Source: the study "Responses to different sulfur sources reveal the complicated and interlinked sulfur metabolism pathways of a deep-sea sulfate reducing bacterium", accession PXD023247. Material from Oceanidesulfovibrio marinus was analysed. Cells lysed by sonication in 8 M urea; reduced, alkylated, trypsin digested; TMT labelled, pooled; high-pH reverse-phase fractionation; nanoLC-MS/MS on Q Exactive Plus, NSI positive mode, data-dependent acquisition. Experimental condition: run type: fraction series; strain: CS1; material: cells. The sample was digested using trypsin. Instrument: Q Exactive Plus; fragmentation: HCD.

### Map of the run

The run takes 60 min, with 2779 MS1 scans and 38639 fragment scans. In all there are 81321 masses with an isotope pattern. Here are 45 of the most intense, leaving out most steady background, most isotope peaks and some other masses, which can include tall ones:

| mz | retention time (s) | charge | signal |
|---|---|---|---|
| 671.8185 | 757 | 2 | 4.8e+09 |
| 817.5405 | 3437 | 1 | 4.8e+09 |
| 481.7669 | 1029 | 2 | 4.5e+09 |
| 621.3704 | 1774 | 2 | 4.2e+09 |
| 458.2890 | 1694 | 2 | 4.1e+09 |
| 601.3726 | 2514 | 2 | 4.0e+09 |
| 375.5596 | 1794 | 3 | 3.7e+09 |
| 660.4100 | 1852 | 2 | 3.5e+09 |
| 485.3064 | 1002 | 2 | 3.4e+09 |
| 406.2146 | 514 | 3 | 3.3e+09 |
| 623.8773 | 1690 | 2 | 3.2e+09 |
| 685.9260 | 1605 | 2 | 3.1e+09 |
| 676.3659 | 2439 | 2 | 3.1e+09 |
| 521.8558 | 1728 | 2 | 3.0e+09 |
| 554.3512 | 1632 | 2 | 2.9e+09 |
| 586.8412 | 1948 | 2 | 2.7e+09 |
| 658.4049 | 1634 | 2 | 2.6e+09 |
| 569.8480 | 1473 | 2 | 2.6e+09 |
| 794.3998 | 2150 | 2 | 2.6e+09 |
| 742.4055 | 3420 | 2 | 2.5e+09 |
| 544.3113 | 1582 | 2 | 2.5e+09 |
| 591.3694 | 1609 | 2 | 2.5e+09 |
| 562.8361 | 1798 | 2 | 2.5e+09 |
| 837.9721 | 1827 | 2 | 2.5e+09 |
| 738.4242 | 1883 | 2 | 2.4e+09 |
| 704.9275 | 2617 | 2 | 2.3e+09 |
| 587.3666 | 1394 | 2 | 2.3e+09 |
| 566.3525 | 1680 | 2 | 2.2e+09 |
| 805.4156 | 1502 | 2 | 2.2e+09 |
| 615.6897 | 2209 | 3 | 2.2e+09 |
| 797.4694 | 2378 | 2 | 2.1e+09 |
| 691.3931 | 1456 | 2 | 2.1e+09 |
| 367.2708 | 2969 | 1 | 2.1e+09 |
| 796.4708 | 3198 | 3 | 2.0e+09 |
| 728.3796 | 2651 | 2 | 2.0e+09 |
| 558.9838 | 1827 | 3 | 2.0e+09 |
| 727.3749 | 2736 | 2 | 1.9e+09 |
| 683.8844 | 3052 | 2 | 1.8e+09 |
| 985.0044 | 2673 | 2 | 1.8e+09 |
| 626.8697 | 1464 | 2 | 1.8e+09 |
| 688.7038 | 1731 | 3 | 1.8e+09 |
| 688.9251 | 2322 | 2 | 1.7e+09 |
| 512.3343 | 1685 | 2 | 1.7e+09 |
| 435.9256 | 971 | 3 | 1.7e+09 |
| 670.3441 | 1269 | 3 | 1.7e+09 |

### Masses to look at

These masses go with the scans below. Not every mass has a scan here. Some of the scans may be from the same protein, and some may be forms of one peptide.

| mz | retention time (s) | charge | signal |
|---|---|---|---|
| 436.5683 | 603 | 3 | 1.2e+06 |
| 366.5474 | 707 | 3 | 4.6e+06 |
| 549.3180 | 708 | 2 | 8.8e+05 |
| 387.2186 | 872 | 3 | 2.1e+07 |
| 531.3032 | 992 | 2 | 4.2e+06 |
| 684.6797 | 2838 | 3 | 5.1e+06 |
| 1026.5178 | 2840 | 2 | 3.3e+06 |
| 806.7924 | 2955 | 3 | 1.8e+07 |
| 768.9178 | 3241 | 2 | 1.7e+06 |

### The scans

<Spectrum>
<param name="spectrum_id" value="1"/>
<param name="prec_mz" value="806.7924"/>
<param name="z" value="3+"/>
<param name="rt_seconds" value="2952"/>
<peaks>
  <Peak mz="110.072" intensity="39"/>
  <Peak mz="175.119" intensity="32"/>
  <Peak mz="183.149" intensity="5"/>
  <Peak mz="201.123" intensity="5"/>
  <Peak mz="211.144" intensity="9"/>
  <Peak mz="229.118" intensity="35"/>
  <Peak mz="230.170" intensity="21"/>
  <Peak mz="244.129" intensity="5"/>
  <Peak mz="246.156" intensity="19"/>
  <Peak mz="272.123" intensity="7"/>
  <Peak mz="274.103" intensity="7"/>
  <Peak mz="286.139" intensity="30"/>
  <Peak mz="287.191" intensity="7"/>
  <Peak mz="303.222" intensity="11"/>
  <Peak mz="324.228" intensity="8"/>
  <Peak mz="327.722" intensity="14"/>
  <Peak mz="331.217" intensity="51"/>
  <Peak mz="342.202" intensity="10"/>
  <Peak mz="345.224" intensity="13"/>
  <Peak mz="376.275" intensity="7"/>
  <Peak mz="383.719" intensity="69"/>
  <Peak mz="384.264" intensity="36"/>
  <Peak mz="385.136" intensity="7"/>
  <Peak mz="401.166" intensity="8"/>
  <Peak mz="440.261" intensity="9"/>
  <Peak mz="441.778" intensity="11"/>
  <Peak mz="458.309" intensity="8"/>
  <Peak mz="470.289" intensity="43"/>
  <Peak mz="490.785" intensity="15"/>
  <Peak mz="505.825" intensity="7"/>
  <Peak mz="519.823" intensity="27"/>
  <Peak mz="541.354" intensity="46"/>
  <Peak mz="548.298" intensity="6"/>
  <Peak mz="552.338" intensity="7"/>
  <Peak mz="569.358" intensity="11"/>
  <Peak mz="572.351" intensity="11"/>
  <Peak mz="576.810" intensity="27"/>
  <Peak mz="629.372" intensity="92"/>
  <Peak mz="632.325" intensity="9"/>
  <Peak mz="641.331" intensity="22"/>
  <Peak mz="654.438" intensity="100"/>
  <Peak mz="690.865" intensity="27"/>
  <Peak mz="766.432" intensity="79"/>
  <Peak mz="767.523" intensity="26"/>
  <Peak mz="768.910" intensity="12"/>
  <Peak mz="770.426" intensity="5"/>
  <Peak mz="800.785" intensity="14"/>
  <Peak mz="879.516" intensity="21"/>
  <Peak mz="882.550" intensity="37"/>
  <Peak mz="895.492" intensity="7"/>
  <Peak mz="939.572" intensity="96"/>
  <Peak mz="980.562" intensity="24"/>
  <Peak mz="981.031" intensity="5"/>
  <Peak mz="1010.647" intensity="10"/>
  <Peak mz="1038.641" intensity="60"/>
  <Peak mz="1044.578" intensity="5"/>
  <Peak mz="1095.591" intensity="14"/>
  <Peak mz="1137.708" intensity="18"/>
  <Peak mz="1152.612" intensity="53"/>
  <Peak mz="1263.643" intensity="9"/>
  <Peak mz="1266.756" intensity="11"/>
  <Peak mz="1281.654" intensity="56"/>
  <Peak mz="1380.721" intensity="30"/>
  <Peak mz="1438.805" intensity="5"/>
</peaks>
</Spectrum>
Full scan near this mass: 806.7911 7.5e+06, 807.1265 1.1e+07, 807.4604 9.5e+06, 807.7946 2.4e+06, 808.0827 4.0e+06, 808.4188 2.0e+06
Peak annotations: 110.072 is Imm-H, 175.119 is y1, 183.149 is PL-CO internal, 201.123 is LD-CO internal, 211.144 is PL internal, 229.118 is LD internal, 230.170 is intact tag, 246.156 is y2, 272.123 is DGV internal, 274.103 is GDT internal, 286.139 is LDG internal, 303.222 is a1, 324.228 is PLL internal, 331.217 is b1, 342.202 is LLD internal, 345.224 is y3, 383.719 is y7^2, 401.166 is VEGD internal, 440.261 is y8^2, 458.309 is y4, 490.785 is y9^2, 541.354 is b3, 548.298 is y10^2, 552.338 is PLLLD internal, 572.351 is y5, 576.810 is y11^2, 629.372 is y6, 632.325 is y12-H2O^2, 641.331 is y12^2, 654.438 is b4, 690.865 is y13^2, 766.432 is y7, 767.523 is b5, 768.910 is y15^2, 800.785 is precursor-H2O^3, 879.516 is y8, 882.550 is b6, 895.492 is b15^2, 939.572 is b7, 980.562 is y9, 981.031 is b17^2, 1010.647 is a8, 1038.641 is b8, 1044.578 is y20^2, 1095.591 is y10, 1137.708 is b9, 1152.612 is y11, 1263.643 is y12-H2O, 1266.756 is b10, 1281.654 is y12, 1380.721 is y13, 1438.805 is b12
Candidate peptides:
1. (tmt)-TPLLLDGVVEGDTLHGNLVAR: firm
From: D-alanyl-D-alanine carboxypeptidase/D-alanyl-D-alanine-endopeptidase (dacB, A0ABX6NGR9)

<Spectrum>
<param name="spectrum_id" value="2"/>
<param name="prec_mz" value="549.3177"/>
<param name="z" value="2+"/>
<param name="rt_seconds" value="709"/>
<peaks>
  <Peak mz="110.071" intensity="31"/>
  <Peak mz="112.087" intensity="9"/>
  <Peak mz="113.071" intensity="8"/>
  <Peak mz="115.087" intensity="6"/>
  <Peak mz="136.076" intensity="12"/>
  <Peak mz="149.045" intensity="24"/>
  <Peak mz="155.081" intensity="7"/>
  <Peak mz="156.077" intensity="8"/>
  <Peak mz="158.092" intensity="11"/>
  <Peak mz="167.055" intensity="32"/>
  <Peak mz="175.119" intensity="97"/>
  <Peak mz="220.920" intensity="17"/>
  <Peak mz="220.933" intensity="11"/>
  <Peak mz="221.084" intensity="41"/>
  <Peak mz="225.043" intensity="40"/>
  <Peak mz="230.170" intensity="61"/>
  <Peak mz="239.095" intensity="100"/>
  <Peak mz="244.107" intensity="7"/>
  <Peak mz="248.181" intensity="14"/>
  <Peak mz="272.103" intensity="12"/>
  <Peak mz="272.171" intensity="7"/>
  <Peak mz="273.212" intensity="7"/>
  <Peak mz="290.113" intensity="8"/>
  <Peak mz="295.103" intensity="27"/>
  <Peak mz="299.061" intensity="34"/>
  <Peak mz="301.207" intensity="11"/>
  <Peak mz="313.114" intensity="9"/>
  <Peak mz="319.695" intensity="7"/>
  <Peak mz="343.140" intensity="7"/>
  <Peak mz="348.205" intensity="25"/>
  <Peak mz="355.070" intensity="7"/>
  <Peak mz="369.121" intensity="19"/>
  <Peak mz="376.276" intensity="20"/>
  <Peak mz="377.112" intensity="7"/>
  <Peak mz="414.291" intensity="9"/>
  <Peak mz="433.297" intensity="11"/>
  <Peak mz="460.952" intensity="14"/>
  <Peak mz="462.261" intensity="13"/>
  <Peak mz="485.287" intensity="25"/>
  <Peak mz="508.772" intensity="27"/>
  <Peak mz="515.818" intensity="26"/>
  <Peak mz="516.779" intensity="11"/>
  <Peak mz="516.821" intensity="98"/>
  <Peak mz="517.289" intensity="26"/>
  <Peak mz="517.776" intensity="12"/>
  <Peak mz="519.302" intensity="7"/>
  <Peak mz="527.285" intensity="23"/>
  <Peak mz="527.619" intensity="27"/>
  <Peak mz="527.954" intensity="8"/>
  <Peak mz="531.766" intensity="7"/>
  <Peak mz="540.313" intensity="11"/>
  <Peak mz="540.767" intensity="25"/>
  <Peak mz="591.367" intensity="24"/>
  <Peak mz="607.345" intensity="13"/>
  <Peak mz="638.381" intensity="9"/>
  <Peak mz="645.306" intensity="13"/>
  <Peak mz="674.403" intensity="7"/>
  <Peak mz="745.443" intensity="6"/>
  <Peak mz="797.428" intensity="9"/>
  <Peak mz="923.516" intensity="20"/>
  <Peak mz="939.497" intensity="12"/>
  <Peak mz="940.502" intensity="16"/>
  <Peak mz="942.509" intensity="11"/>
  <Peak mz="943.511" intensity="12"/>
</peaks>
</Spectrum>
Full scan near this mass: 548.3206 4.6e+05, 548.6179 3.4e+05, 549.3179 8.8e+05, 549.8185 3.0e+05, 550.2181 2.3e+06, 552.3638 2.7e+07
Peak annotations: 110.071 is Imm-H, 112.087 is Imm-R-NH3, 158.092 is y1-NH3, 175.119 is y1, 230.170 is intact tag, 273.212 is a1, 301.207 is b1, 319.695 is b4^2, 348.205 is b5^2, 414.291 is b2, 462.261 is b7^2, 540.313 is precursor-H2O^2, 638.381 is b4, 797.428 is y7, 923.516 is b7
Candidate peptides:
1. (tmt)-ALSHGIDR: good
From: ABC transporter substrate-binding protein (E8L03_00480, A0ABX6NA68)

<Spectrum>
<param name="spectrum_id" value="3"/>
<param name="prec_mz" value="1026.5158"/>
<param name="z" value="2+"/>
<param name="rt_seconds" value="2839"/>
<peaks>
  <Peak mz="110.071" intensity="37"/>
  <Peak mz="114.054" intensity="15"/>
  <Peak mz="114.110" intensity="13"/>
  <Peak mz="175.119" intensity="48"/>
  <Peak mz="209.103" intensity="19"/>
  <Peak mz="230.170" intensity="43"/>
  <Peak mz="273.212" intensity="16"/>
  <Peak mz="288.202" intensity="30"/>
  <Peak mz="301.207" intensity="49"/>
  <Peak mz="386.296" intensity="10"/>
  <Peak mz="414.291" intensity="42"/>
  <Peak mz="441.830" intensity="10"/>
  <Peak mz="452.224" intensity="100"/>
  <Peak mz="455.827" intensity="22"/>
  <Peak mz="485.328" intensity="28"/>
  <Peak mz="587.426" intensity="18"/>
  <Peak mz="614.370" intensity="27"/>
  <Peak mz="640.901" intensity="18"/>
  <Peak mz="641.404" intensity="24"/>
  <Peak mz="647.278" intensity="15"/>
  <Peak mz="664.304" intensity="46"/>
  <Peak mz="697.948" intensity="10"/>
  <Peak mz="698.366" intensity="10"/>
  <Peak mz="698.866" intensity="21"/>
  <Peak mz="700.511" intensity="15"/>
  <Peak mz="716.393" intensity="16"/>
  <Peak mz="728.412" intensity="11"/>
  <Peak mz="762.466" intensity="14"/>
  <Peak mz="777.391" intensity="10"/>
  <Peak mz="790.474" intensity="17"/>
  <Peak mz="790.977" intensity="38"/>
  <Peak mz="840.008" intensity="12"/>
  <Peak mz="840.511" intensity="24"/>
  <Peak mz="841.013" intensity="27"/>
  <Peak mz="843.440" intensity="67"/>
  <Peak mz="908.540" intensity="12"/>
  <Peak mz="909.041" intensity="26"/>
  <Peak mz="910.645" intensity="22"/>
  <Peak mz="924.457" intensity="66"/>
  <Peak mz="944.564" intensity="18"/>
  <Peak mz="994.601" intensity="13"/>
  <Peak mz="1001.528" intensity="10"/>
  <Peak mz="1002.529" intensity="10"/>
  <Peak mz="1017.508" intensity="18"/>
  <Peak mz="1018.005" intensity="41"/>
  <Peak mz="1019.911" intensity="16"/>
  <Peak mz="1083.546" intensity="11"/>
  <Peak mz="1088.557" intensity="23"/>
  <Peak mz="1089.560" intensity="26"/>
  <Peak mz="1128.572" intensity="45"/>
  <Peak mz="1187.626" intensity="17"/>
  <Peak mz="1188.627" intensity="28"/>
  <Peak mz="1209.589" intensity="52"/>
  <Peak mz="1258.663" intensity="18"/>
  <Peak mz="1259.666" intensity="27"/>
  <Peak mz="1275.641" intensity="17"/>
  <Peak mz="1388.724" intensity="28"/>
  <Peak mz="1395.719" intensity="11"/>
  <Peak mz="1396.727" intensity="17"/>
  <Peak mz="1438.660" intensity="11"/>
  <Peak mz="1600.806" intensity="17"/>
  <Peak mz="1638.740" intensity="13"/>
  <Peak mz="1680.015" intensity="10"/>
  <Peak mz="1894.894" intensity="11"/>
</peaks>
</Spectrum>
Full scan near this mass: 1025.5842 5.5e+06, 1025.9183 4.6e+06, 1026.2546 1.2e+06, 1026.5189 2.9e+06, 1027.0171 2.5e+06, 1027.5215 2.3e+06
Peak annotations: 175.119 is y1, 230.170 is intact tag, 273.212 is a1, 301.207 is b1, 386.296 is a2, 414.291 is b2, 452.224 is y3, 485.328 is b3, 614.370 is b4, 647.278 is y5-NH3, 664.304 is y5, 728.412 is b5, 777.391 is y6, 843.440 is b6, 924.457 is y7, 1017.508 is precursor-H2O^2, 1018.005 is precursor-NH3^2, 1128.572 is b9, 1209.589 is y10, 1275.641 is b10, 1388.724 is b11, 1438.660 is y12, 1600.806 is b13, 1638.740 is y14
Candidate peptides:
1. (tmt)-ALAENDGLDFLPDYNR: firm
From: YicC family protein (DQK91_20620, A0A6P1ZB56)
Apparently also in the isolation window: (tmt)-K(tmt)LPIPGTDLEGVHAVSGLDEAVEIR, 3+, precursor 1025.25. Ions: 288.202 is y2, 700.511 is b2, 716.393 is y6, 910.645 is b4, 1001.528 is y9, 1088.557 is y10, 1187.626 is y11, 1258.663 is y12, 1395.719 is y13

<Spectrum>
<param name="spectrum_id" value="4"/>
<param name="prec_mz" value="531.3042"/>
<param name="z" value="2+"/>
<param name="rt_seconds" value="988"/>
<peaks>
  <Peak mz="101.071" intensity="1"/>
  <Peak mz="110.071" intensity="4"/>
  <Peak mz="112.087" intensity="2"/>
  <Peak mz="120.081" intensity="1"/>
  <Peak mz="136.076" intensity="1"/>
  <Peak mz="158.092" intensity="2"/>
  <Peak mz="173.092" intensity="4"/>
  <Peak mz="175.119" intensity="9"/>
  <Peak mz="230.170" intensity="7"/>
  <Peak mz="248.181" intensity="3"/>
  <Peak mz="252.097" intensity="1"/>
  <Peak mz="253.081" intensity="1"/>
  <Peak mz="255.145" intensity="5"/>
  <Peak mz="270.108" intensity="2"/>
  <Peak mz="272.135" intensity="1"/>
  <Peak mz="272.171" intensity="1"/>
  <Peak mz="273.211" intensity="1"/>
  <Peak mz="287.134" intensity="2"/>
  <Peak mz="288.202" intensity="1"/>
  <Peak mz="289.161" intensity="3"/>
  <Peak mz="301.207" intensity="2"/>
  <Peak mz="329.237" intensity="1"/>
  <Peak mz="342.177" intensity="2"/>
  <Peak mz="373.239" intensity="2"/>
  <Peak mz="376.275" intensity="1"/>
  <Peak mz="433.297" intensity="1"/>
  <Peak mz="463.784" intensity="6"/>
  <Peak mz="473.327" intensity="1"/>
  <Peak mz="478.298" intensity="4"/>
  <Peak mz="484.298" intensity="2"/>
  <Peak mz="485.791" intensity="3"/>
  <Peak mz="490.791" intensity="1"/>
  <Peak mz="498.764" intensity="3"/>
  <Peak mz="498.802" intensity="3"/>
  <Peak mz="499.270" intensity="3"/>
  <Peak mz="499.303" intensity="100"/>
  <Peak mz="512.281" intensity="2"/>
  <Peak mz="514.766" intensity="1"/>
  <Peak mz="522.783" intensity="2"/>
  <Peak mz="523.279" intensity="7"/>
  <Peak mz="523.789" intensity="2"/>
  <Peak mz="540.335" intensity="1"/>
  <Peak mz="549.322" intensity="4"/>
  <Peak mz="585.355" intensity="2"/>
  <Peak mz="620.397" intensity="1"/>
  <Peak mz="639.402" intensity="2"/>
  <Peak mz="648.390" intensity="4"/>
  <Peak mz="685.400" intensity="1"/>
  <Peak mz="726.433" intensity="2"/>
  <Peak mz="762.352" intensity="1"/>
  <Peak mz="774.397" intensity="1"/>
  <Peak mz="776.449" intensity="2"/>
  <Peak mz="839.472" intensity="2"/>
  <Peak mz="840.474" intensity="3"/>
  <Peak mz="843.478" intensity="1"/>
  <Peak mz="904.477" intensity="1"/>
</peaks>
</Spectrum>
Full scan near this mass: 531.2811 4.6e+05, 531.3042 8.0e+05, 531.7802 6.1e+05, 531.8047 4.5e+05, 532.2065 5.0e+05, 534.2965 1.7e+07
Peak annotations: 112.087 is Imm-R-NH3, 158.092 is y1-NH3, 175.119 is y1, 230.170 is intact tag, 255.145 is y2-NH3, 272.171 is y2, 342.177 is y3-NH3, 499.303 is precursor-CH4SO^2, 522.783 is precursor-NH3^2, 540.335 is b3-CH4SO, 639.402 is b4-CH4SO, 685.400 is y6, 726.433 is b5-CH4SO
Candidate peptides:
1. (tmt)-M(ox)NLVSPR: good
From: D-alanyl-D-alanine carboxypeptidase/D-alanyl-D-alanine-endopeptidase (dacB, A0ABX6NGR9)

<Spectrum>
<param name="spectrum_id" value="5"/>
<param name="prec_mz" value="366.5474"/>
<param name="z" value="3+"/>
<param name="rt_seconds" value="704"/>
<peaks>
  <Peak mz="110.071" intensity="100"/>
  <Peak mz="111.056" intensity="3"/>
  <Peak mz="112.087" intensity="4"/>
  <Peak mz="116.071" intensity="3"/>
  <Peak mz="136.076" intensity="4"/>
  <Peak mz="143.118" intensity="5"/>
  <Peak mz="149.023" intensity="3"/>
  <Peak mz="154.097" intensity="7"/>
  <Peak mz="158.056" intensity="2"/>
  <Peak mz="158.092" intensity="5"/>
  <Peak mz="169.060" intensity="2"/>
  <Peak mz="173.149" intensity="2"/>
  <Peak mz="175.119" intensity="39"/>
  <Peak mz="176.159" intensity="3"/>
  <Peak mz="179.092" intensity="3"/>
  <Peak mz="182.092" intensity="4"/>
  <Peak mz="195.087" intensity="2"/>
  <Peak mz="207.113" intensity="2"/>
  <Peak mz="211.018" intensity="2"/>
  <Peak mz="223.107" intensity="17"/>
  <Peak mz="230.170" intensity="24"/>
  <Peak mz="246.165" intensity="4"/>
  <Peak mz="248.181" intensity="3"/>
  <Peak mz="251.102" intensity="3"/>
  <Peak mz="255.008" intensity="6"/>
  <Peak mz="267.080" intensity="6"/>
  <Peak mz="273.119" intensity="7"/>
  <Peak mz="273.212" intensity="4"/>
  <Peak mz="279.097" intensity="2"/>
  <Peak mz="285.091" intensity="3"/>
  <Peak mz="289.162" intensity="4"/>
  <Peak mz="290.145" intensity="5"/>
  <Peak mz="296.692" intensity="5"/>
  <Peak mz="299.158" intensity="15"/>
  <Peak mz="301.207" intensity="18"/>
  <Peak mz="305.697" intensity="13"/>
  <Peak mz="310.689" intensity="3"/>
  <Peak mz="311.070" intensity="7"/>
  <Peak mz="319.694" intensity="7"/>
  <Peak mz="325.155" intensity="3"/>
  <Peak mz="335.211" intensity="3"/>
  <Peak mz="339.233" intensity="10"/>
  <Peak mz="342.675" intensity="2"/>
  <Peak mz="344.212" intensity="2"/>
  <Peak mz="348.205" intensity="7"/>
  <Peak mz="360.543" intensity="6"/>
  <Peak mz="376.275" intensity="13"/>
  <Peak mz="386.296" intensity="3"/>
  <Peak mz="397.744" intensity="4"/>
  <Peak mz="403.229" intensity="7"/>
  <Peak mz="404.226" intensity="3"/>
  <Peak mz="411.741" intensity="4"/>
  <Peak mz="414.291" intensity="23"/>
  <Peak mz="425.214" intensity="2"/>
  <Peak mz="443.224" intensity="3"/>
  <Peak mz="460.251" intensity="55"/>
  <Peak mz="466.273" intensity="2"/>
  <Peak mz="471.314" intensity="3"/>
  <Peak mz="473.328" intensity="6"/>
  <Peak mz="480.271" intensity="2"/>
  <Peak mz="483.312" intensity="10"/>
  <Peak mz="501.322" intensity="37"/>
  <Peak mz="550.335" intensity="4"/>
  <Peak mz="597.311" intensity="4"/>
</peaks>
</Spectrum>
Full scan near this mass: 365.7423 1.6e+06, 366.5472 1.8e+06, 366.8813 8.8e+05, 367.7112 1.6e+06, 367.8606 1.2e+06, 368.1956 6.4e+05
Same neutral mass as scan 2, at another charge and at about the same time. Recurring here: scan 2's b1, b2, b4^2, b5^2 and y1.
Peak annotations: 110.071 is Imm-H, 112.087 is Imm-R-NH3, 158.092 is y1-NH3, 175.119 is y1, 195.087 is HG internal, 230.170 is intact tag, 273.119 is y2-NH3, 273.212 is a1, 290.145 is y2, 299.158 is y5^2, 301.207 is b1, 310.689 is b4-H2O^2, 319.694 is b4^2, 342.675 is y6^2, 348.205 is b5^2, 360.543 is precursor-H2O^3, 386.296 is a2, 403.229 is y3, 414.291 is b2, 443.224 is y4-NH3, 460.251 is y4, 473.328 is a3, 483.312 is b3-H2O, 501.322 is b3, 597.311 is y5
Candidate peptides:
1. (tmt)-ALSHGIDR: firm
From: ABC transporter substrate-binding protein (E8L03_00480, A0ABX6NA68)

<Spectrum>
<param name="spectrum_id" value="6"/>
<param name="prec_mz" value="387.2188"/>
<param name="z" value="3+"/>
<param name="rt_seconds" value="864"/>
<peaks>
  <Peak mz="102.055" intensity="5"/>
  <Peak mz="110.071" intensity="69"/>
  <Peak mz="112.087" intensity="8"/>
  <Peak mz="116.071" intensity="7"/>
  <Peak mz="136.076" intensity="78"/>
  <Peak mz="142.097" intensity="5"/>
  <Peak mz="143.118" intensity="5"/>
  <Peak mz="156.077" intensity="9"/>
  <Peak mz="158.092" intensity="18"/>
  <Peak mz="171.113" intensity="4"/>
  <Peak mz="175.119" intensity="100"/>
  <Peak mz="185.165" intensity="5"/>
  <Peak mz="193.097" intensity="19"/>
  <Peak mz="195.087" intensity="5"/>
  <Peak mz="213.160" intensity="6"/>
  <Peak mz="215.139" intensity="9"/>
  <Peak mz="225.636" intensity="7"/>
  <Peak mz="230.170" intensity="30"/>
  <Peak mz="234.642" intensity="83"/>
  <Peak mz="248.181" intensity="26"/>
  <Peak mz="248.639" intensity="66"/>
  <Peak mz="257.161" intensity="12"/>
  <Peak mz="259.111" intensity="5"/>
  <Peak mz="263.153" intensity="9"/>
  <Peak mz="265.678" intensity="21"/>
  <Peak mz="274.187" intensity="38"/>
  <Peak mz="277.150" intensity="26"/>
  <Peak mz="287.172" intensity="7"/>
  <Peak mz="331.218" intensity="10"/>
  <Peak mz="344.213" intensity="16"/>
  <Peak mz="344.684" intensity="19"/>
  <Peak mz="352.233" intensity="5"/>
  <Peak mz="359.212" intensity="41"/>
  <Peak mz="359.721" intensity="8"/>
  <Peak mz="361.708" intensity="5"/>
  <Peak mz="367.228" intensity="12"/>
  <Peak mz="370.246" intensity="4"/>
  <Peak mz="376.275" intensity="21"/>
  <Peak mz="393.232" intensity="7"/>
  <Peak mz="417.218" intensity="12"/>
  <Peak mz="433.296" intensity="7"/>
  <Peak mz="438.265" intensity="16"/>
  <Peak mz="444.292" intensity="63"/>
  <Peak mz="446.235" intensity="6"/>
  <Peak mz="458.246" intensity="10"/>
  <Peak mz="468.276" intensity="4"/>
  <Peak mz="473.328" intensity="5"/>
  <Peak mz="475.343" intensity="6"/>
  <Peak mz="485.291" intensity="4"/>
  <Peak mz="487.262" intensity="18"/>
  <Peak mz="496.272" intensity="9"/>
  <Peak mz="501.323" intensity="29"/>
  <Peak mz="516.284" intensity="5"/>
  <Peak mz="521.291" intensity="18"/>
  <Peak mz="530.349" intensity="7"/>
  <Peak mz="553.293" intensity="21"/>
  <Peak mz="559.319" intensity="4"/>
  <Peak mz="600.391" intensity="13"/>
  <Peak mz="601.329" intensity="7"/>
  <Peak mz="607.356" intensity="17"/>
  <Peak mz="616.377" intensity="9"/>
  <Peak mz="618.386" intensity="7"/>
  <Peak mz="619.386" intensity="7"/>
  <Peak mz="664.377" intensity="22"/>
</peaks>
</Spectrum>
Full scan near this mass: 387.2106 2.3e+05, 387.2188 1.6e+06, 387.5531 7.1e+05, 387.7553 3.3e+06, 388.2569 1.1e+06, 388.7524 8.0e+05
Peak annotations: 102.055 is Imm-E, 110.071 is Imm-H, 112.087 is Imm-R-NH3, 136.076 is Imm-Y, 143.118 is GL-CO internal, 158.092 is y1-NH3, 171.113 is GL internal, 175.119 is y1, 185.165 is LV-CO internal, 195.087 is HG internal, 213.160 is LV internal, 230.170 is intact tag, 248.639 is b2^2, 257.161 is y2-NH3, 274.187 is y2, 277.150 is b3^2, 331.218 is a1, 359.212 is b1, 370.246 is y3-NH3, 444.292 is y4, 468.276 is a2, 496.272 is b2, 553.293 is b3, 607.356 is y5, 664.377 is y6
Candidate peptides:
1. (tmt)-EHGYGLVR: firm
From: ABC transporter substrate-binding protein (E8L03_00480, A0ABX6NA68)

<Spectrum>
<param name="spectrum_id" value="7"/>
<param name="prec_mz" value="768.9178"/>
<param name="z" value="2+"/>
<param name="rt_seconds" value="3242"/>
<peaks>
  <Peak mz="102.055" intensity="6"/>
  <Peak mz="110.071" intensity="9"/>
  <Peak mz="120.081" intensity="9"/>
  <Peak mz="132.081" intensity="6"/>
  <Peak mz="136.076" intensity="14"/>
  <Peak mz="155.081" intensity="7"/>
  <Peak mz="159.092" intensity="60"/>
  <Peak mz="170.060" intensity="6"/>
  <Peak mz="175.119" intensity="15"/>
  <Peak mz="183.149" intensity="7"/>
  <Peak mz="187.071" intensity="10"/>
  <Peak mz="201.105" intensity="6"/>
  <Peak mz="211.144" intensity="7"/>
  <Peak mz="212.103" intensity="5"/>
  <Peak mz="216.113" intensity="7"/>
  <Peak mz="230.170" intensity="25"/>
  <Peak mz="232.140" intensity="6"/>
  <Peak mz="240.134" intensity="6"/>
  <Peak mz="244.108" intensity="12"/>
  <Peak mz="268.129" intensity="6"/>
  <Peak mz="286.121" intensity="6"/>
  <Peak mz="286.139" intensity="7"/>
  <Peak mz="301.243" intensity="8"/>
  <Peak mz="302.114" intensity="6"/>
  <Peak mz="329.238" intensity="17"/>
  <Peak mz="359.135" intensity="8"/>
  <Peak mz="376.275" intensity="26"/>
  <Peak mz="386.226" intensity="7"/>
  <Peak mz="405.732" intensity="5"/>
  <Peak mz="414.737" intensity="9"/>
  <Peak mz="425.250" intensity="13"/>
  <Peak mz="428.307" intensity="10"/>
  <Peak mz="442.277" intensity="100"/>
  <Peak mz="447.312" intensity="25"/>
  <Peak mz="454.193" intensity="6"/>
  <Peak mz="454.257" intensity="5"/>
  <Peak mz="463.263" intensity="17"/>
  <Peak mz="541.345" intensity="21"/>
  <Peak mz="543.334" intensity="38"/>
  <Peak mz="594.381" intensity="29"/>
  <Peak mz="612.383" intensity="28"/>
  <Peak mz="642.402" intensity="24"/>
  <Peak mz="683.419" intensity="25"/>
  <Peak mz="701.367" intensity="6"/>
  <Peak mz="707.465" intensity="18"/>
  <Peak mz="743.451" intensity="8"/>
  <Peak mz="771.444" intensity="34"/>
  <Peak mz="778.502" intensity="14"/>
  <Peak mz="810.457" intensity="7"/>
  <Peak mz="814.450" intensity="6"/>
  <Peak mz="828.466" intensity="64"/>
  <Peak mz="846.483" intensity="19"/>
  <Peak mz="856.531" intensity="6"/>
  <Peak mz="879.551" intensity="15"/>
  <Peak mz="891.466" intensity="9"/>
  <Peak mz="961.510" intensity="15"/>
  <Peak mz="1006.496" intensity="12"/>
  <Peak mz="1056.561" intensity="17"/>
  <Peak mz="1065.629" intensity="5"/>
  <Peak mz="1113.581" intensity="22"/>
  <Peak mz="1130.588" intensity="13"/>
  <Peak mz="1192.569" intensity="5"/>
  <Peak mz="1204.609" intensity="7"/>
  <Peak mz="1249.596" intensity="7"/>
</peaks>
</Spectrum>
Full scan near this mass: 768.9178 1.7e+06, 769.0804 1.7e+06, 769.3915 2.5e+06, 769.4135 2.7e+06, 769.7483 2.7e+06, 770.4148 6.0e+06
Peak annotations: 102.055 is a1, 120.081 is Imm-F, 159.092 is Imm-W, 187.071 is b2, 230.170 is intact tag, 268.129 is b3-H2O, 286.139 is b3, 376.275 is y1, 447.312 is y2, 454.193 is b5-H2O, 594.381 is y3, 707.465 is y4, 778.502 is y5, 879.551 is y6, 1065.629 is y7
Candidate peptides:
1. EGVADWTALFAK(tmt): firm
From: ABC transporter substrate-binding protein (E8L03_00480, A0ABX6NA68)

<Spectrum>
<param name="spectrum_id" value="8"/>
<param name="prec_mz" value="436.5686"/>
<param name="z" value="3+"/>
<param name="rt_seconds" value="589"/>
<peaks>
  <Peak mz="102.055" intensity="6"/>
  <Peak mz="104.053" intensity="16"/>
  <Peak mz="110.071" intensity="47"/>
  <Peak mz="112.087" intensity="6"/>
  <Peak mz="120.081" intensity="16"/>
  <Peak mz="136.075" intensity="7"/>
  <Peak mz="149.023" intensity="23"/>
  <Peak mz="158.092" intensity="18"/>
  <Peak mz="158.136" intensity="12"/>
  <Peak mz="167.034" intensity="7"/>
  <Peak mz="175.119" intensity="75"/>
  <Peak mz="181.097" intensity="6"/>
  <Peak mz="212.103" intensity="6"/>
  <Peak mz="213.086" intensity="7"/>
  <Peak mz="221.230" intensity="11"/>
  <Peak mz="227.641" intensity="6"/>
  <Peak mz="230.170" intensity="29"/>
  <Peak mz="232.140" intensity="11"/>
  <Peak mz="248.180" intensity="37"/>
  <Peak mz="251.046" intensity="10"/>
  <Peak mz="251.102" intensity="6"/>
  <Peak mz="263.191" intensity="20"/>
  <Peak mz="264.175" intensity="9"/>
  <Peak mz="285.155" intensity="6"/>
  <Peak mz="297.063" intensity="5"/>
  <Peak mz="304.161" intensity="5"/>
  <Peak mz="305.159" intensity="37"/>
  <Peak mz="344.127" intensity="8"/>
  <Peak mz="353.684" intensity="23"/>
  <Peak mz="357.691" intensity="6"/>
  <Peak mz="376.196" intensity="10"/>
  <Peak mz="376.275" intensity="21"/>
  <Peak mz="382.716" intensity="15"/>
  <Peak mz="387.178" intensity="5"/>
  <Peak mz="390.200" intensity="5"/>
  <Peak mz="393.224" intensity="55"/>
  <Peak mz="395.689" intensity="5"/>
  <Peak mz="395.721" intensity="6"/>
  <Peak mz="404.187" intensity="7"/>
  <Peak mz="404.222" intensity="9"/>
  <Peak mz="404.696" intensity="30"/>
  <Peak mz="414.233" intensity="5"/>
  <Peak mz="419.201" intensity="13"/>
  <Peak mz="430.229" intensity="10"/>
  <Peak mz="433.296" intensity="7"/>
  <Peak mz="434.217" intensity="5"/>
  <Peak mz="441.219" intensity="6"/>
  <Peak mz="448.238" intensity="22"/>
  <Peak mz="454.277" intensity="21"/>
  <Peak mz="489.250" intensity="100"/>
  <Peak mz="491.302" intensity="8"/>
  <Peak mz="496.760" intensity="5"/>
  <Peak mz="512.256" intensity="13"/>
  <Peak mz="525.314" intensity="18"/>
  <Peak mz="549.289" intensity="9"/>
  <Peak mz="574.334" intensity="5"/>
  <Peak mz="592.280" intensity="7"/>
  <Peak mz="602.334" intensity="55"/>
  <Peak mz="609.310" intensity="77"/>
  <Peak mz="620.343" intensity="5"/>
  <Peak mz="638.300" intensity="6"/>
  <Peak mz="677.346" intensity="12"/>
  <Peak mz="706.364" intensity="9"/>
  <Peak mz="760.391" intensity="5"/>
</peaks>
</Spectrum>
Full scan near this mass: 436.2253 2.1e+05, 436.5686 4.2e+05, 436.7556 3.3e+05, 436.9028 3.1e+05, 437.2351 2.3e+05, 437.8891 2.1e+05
Peak annotations: 102.055 is Imm-E, 110.071 is Imm-H, 112.087 is Imm-R-NH3, 158.092 is y1-NH3, 175.119 is y1, 230.170 is intact tag, 304.161 is y2, 305.159 is y5^2, 353.684 is y6^2, 441.219 is y3, 489.250 is b3, 512.256 is y4, 592.280 is y5-NH3, 602.334 is b4, 609.310 is y5, 706.364 is y6
Candidate peptides:
1. (tmt)-SGDLPPAHER: firm
From: ABC transporter substrate-binding protein (E8L03_00480, A0ABX6NA68)

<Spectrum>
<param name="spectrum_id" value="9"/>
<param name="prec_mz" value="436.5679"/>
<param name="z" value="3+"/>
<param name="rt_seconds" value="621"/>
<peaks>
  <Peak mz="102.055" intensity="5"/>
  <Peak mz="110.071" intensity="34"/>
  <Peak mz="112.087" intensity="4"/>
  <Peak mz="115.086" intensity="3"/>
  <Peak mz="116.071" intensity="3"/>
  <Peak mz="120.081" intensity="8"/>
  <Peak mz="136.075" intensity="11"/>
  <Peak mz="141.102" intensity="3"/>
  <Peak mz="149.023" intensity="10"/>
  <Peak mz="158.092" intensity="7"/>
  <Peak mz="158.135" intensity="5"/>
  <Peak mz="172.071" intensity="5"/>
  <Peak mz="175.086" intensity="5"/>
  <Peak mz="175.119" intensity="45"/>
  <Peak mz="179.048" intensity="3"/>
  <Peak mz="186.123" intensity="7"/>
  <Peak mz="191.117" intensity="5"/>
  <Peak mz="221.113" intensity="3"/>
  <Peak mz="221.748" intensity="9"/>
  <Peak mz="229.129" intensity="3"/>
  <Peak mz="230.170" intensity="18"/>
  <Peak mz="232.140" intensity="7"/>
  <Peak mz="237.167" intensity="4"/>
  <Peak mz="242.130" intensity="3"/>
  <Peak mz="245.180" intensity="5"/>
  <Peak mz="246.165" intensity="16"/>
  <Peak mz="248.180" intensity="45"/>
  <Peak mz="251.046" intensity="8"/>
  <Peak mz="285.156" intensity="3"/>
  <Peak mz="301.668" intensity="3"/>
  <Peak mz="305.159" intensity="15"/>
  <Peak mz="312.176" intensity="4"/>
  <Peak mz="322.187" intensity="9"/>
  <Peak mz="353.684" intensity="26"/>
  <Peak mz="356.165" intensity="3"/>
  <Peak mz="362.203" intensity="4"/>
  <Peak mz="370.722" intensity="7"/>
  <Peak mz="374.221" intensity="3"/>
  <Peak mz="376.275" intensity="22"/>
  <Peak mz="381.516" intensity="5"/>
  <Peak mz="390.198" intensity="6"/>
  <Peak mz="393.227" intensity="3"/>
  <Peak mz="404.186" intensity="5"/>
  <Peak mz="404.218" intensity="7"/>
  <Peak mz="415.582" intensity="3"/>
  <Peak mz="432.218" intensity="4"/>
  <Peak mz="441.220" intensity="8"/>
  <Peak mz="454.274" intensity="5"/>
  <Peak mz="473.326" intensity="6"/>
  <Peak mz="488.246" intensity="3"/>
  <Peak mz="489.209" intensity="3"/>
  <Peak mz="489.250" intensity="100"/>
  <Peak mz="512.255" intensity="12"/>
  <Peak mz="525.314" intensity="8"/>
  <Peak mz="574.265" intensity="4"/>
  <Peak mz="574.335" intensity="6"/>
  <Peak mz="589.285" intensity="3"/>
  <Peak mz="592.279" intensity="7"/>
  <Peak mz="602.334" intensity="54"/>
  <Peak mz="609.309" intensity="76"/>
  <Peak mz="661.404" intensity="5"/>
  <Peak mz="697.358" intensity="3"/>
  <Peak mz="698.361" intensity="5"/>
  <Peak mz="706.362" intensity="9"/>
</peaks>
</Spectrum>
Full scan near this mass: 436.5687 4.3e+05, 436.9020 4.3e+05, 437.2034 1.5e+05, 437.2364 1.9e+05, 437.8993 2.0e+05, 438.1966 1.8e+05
Same precursor as scan 8. Shared peaks include scan 8's b4, y1, y3, y4, y5, y5^2, y6 and y6^2.
Peak annotations: 102.055 is Imm-E, 110.071 is Imm-H, 112.087 is Imm-R-NH3, 158.092 is y1-NH3, 175.119 is y1, 221.113 is y3^2, 230.170 is intact tag, 305.159 is y5^2, 353.684 is y6^2, 374.221 is b2, 441.220 is y3, 489.250 is b3, 512.255 is y4, 574.335 is a4, 592.279 is y5-NH3, 602.334 is b4, 609.309 is y5, 706.362 is y6
Candidate peptides:
1. (tmt)-SGDLPPAHER: firm
From: ABC transporter substrate-binding protein (E8L03_00480, A0ABX6NA68)

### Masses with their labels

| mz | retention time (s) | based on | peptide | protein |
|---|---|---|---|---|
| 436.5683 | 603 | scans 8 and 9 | (tmt)-SGDLPPAHER | ABC transporter substrate-binding protein (A0ABX6NA68) |
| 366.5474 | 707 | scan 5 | (tmt)-ALSHGIDR | ABC transporter substrate-binding protein (A0ABX6NA68) |
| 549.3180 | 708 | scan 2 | (tmt)-ALSHGIDR | ABC transporter substrate-binding protein (A0ABX6NA68) |
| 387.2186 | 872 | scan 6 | (tmt)-EHGYGLVR | ABC transporter substrate-binding protein (A0ABX6NA68) |
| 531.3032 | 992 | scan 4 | (tmt)-M(ox)NLVSPR | dacB |
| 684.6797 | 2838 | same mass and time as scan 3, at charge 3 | (tmt)-ALAENDGLDFLPDYNR | YicC family protein (A0A6P1ZB56) |
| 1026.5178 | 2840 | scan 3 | (tmt)-ALAENDGLDFLPDYNR | YicC family protein (A0A6P1ZB56) |
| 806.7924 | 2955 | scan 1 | (tmt)-TPLLLDGVVEGDTLHGNLVAR | dacB |
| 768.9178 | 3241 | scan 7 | EGVADWTALFAK(tmt) | ABC transporter substrate-binding protein (A0ABX6NA68) |

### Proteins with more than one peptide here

- Scans 1 and 4: 2 peptides of D-alanyl-D-alanine carboxypeptidase/D-alanyl-D-alanine-endopeptidase (dacB, A0ABX6NGR9). These scans cover residues 130-150 and 416-422 of its 522 residues.
- Scans 2, 5, 6, 7, 8 and 9: 4 peptides of ABC transporter substrate-binding protein (E8L03_00480, A0ABX6NA68). These scans cover residues 87-96, 274-285, 429-436 and 647-654 of its 689 residues.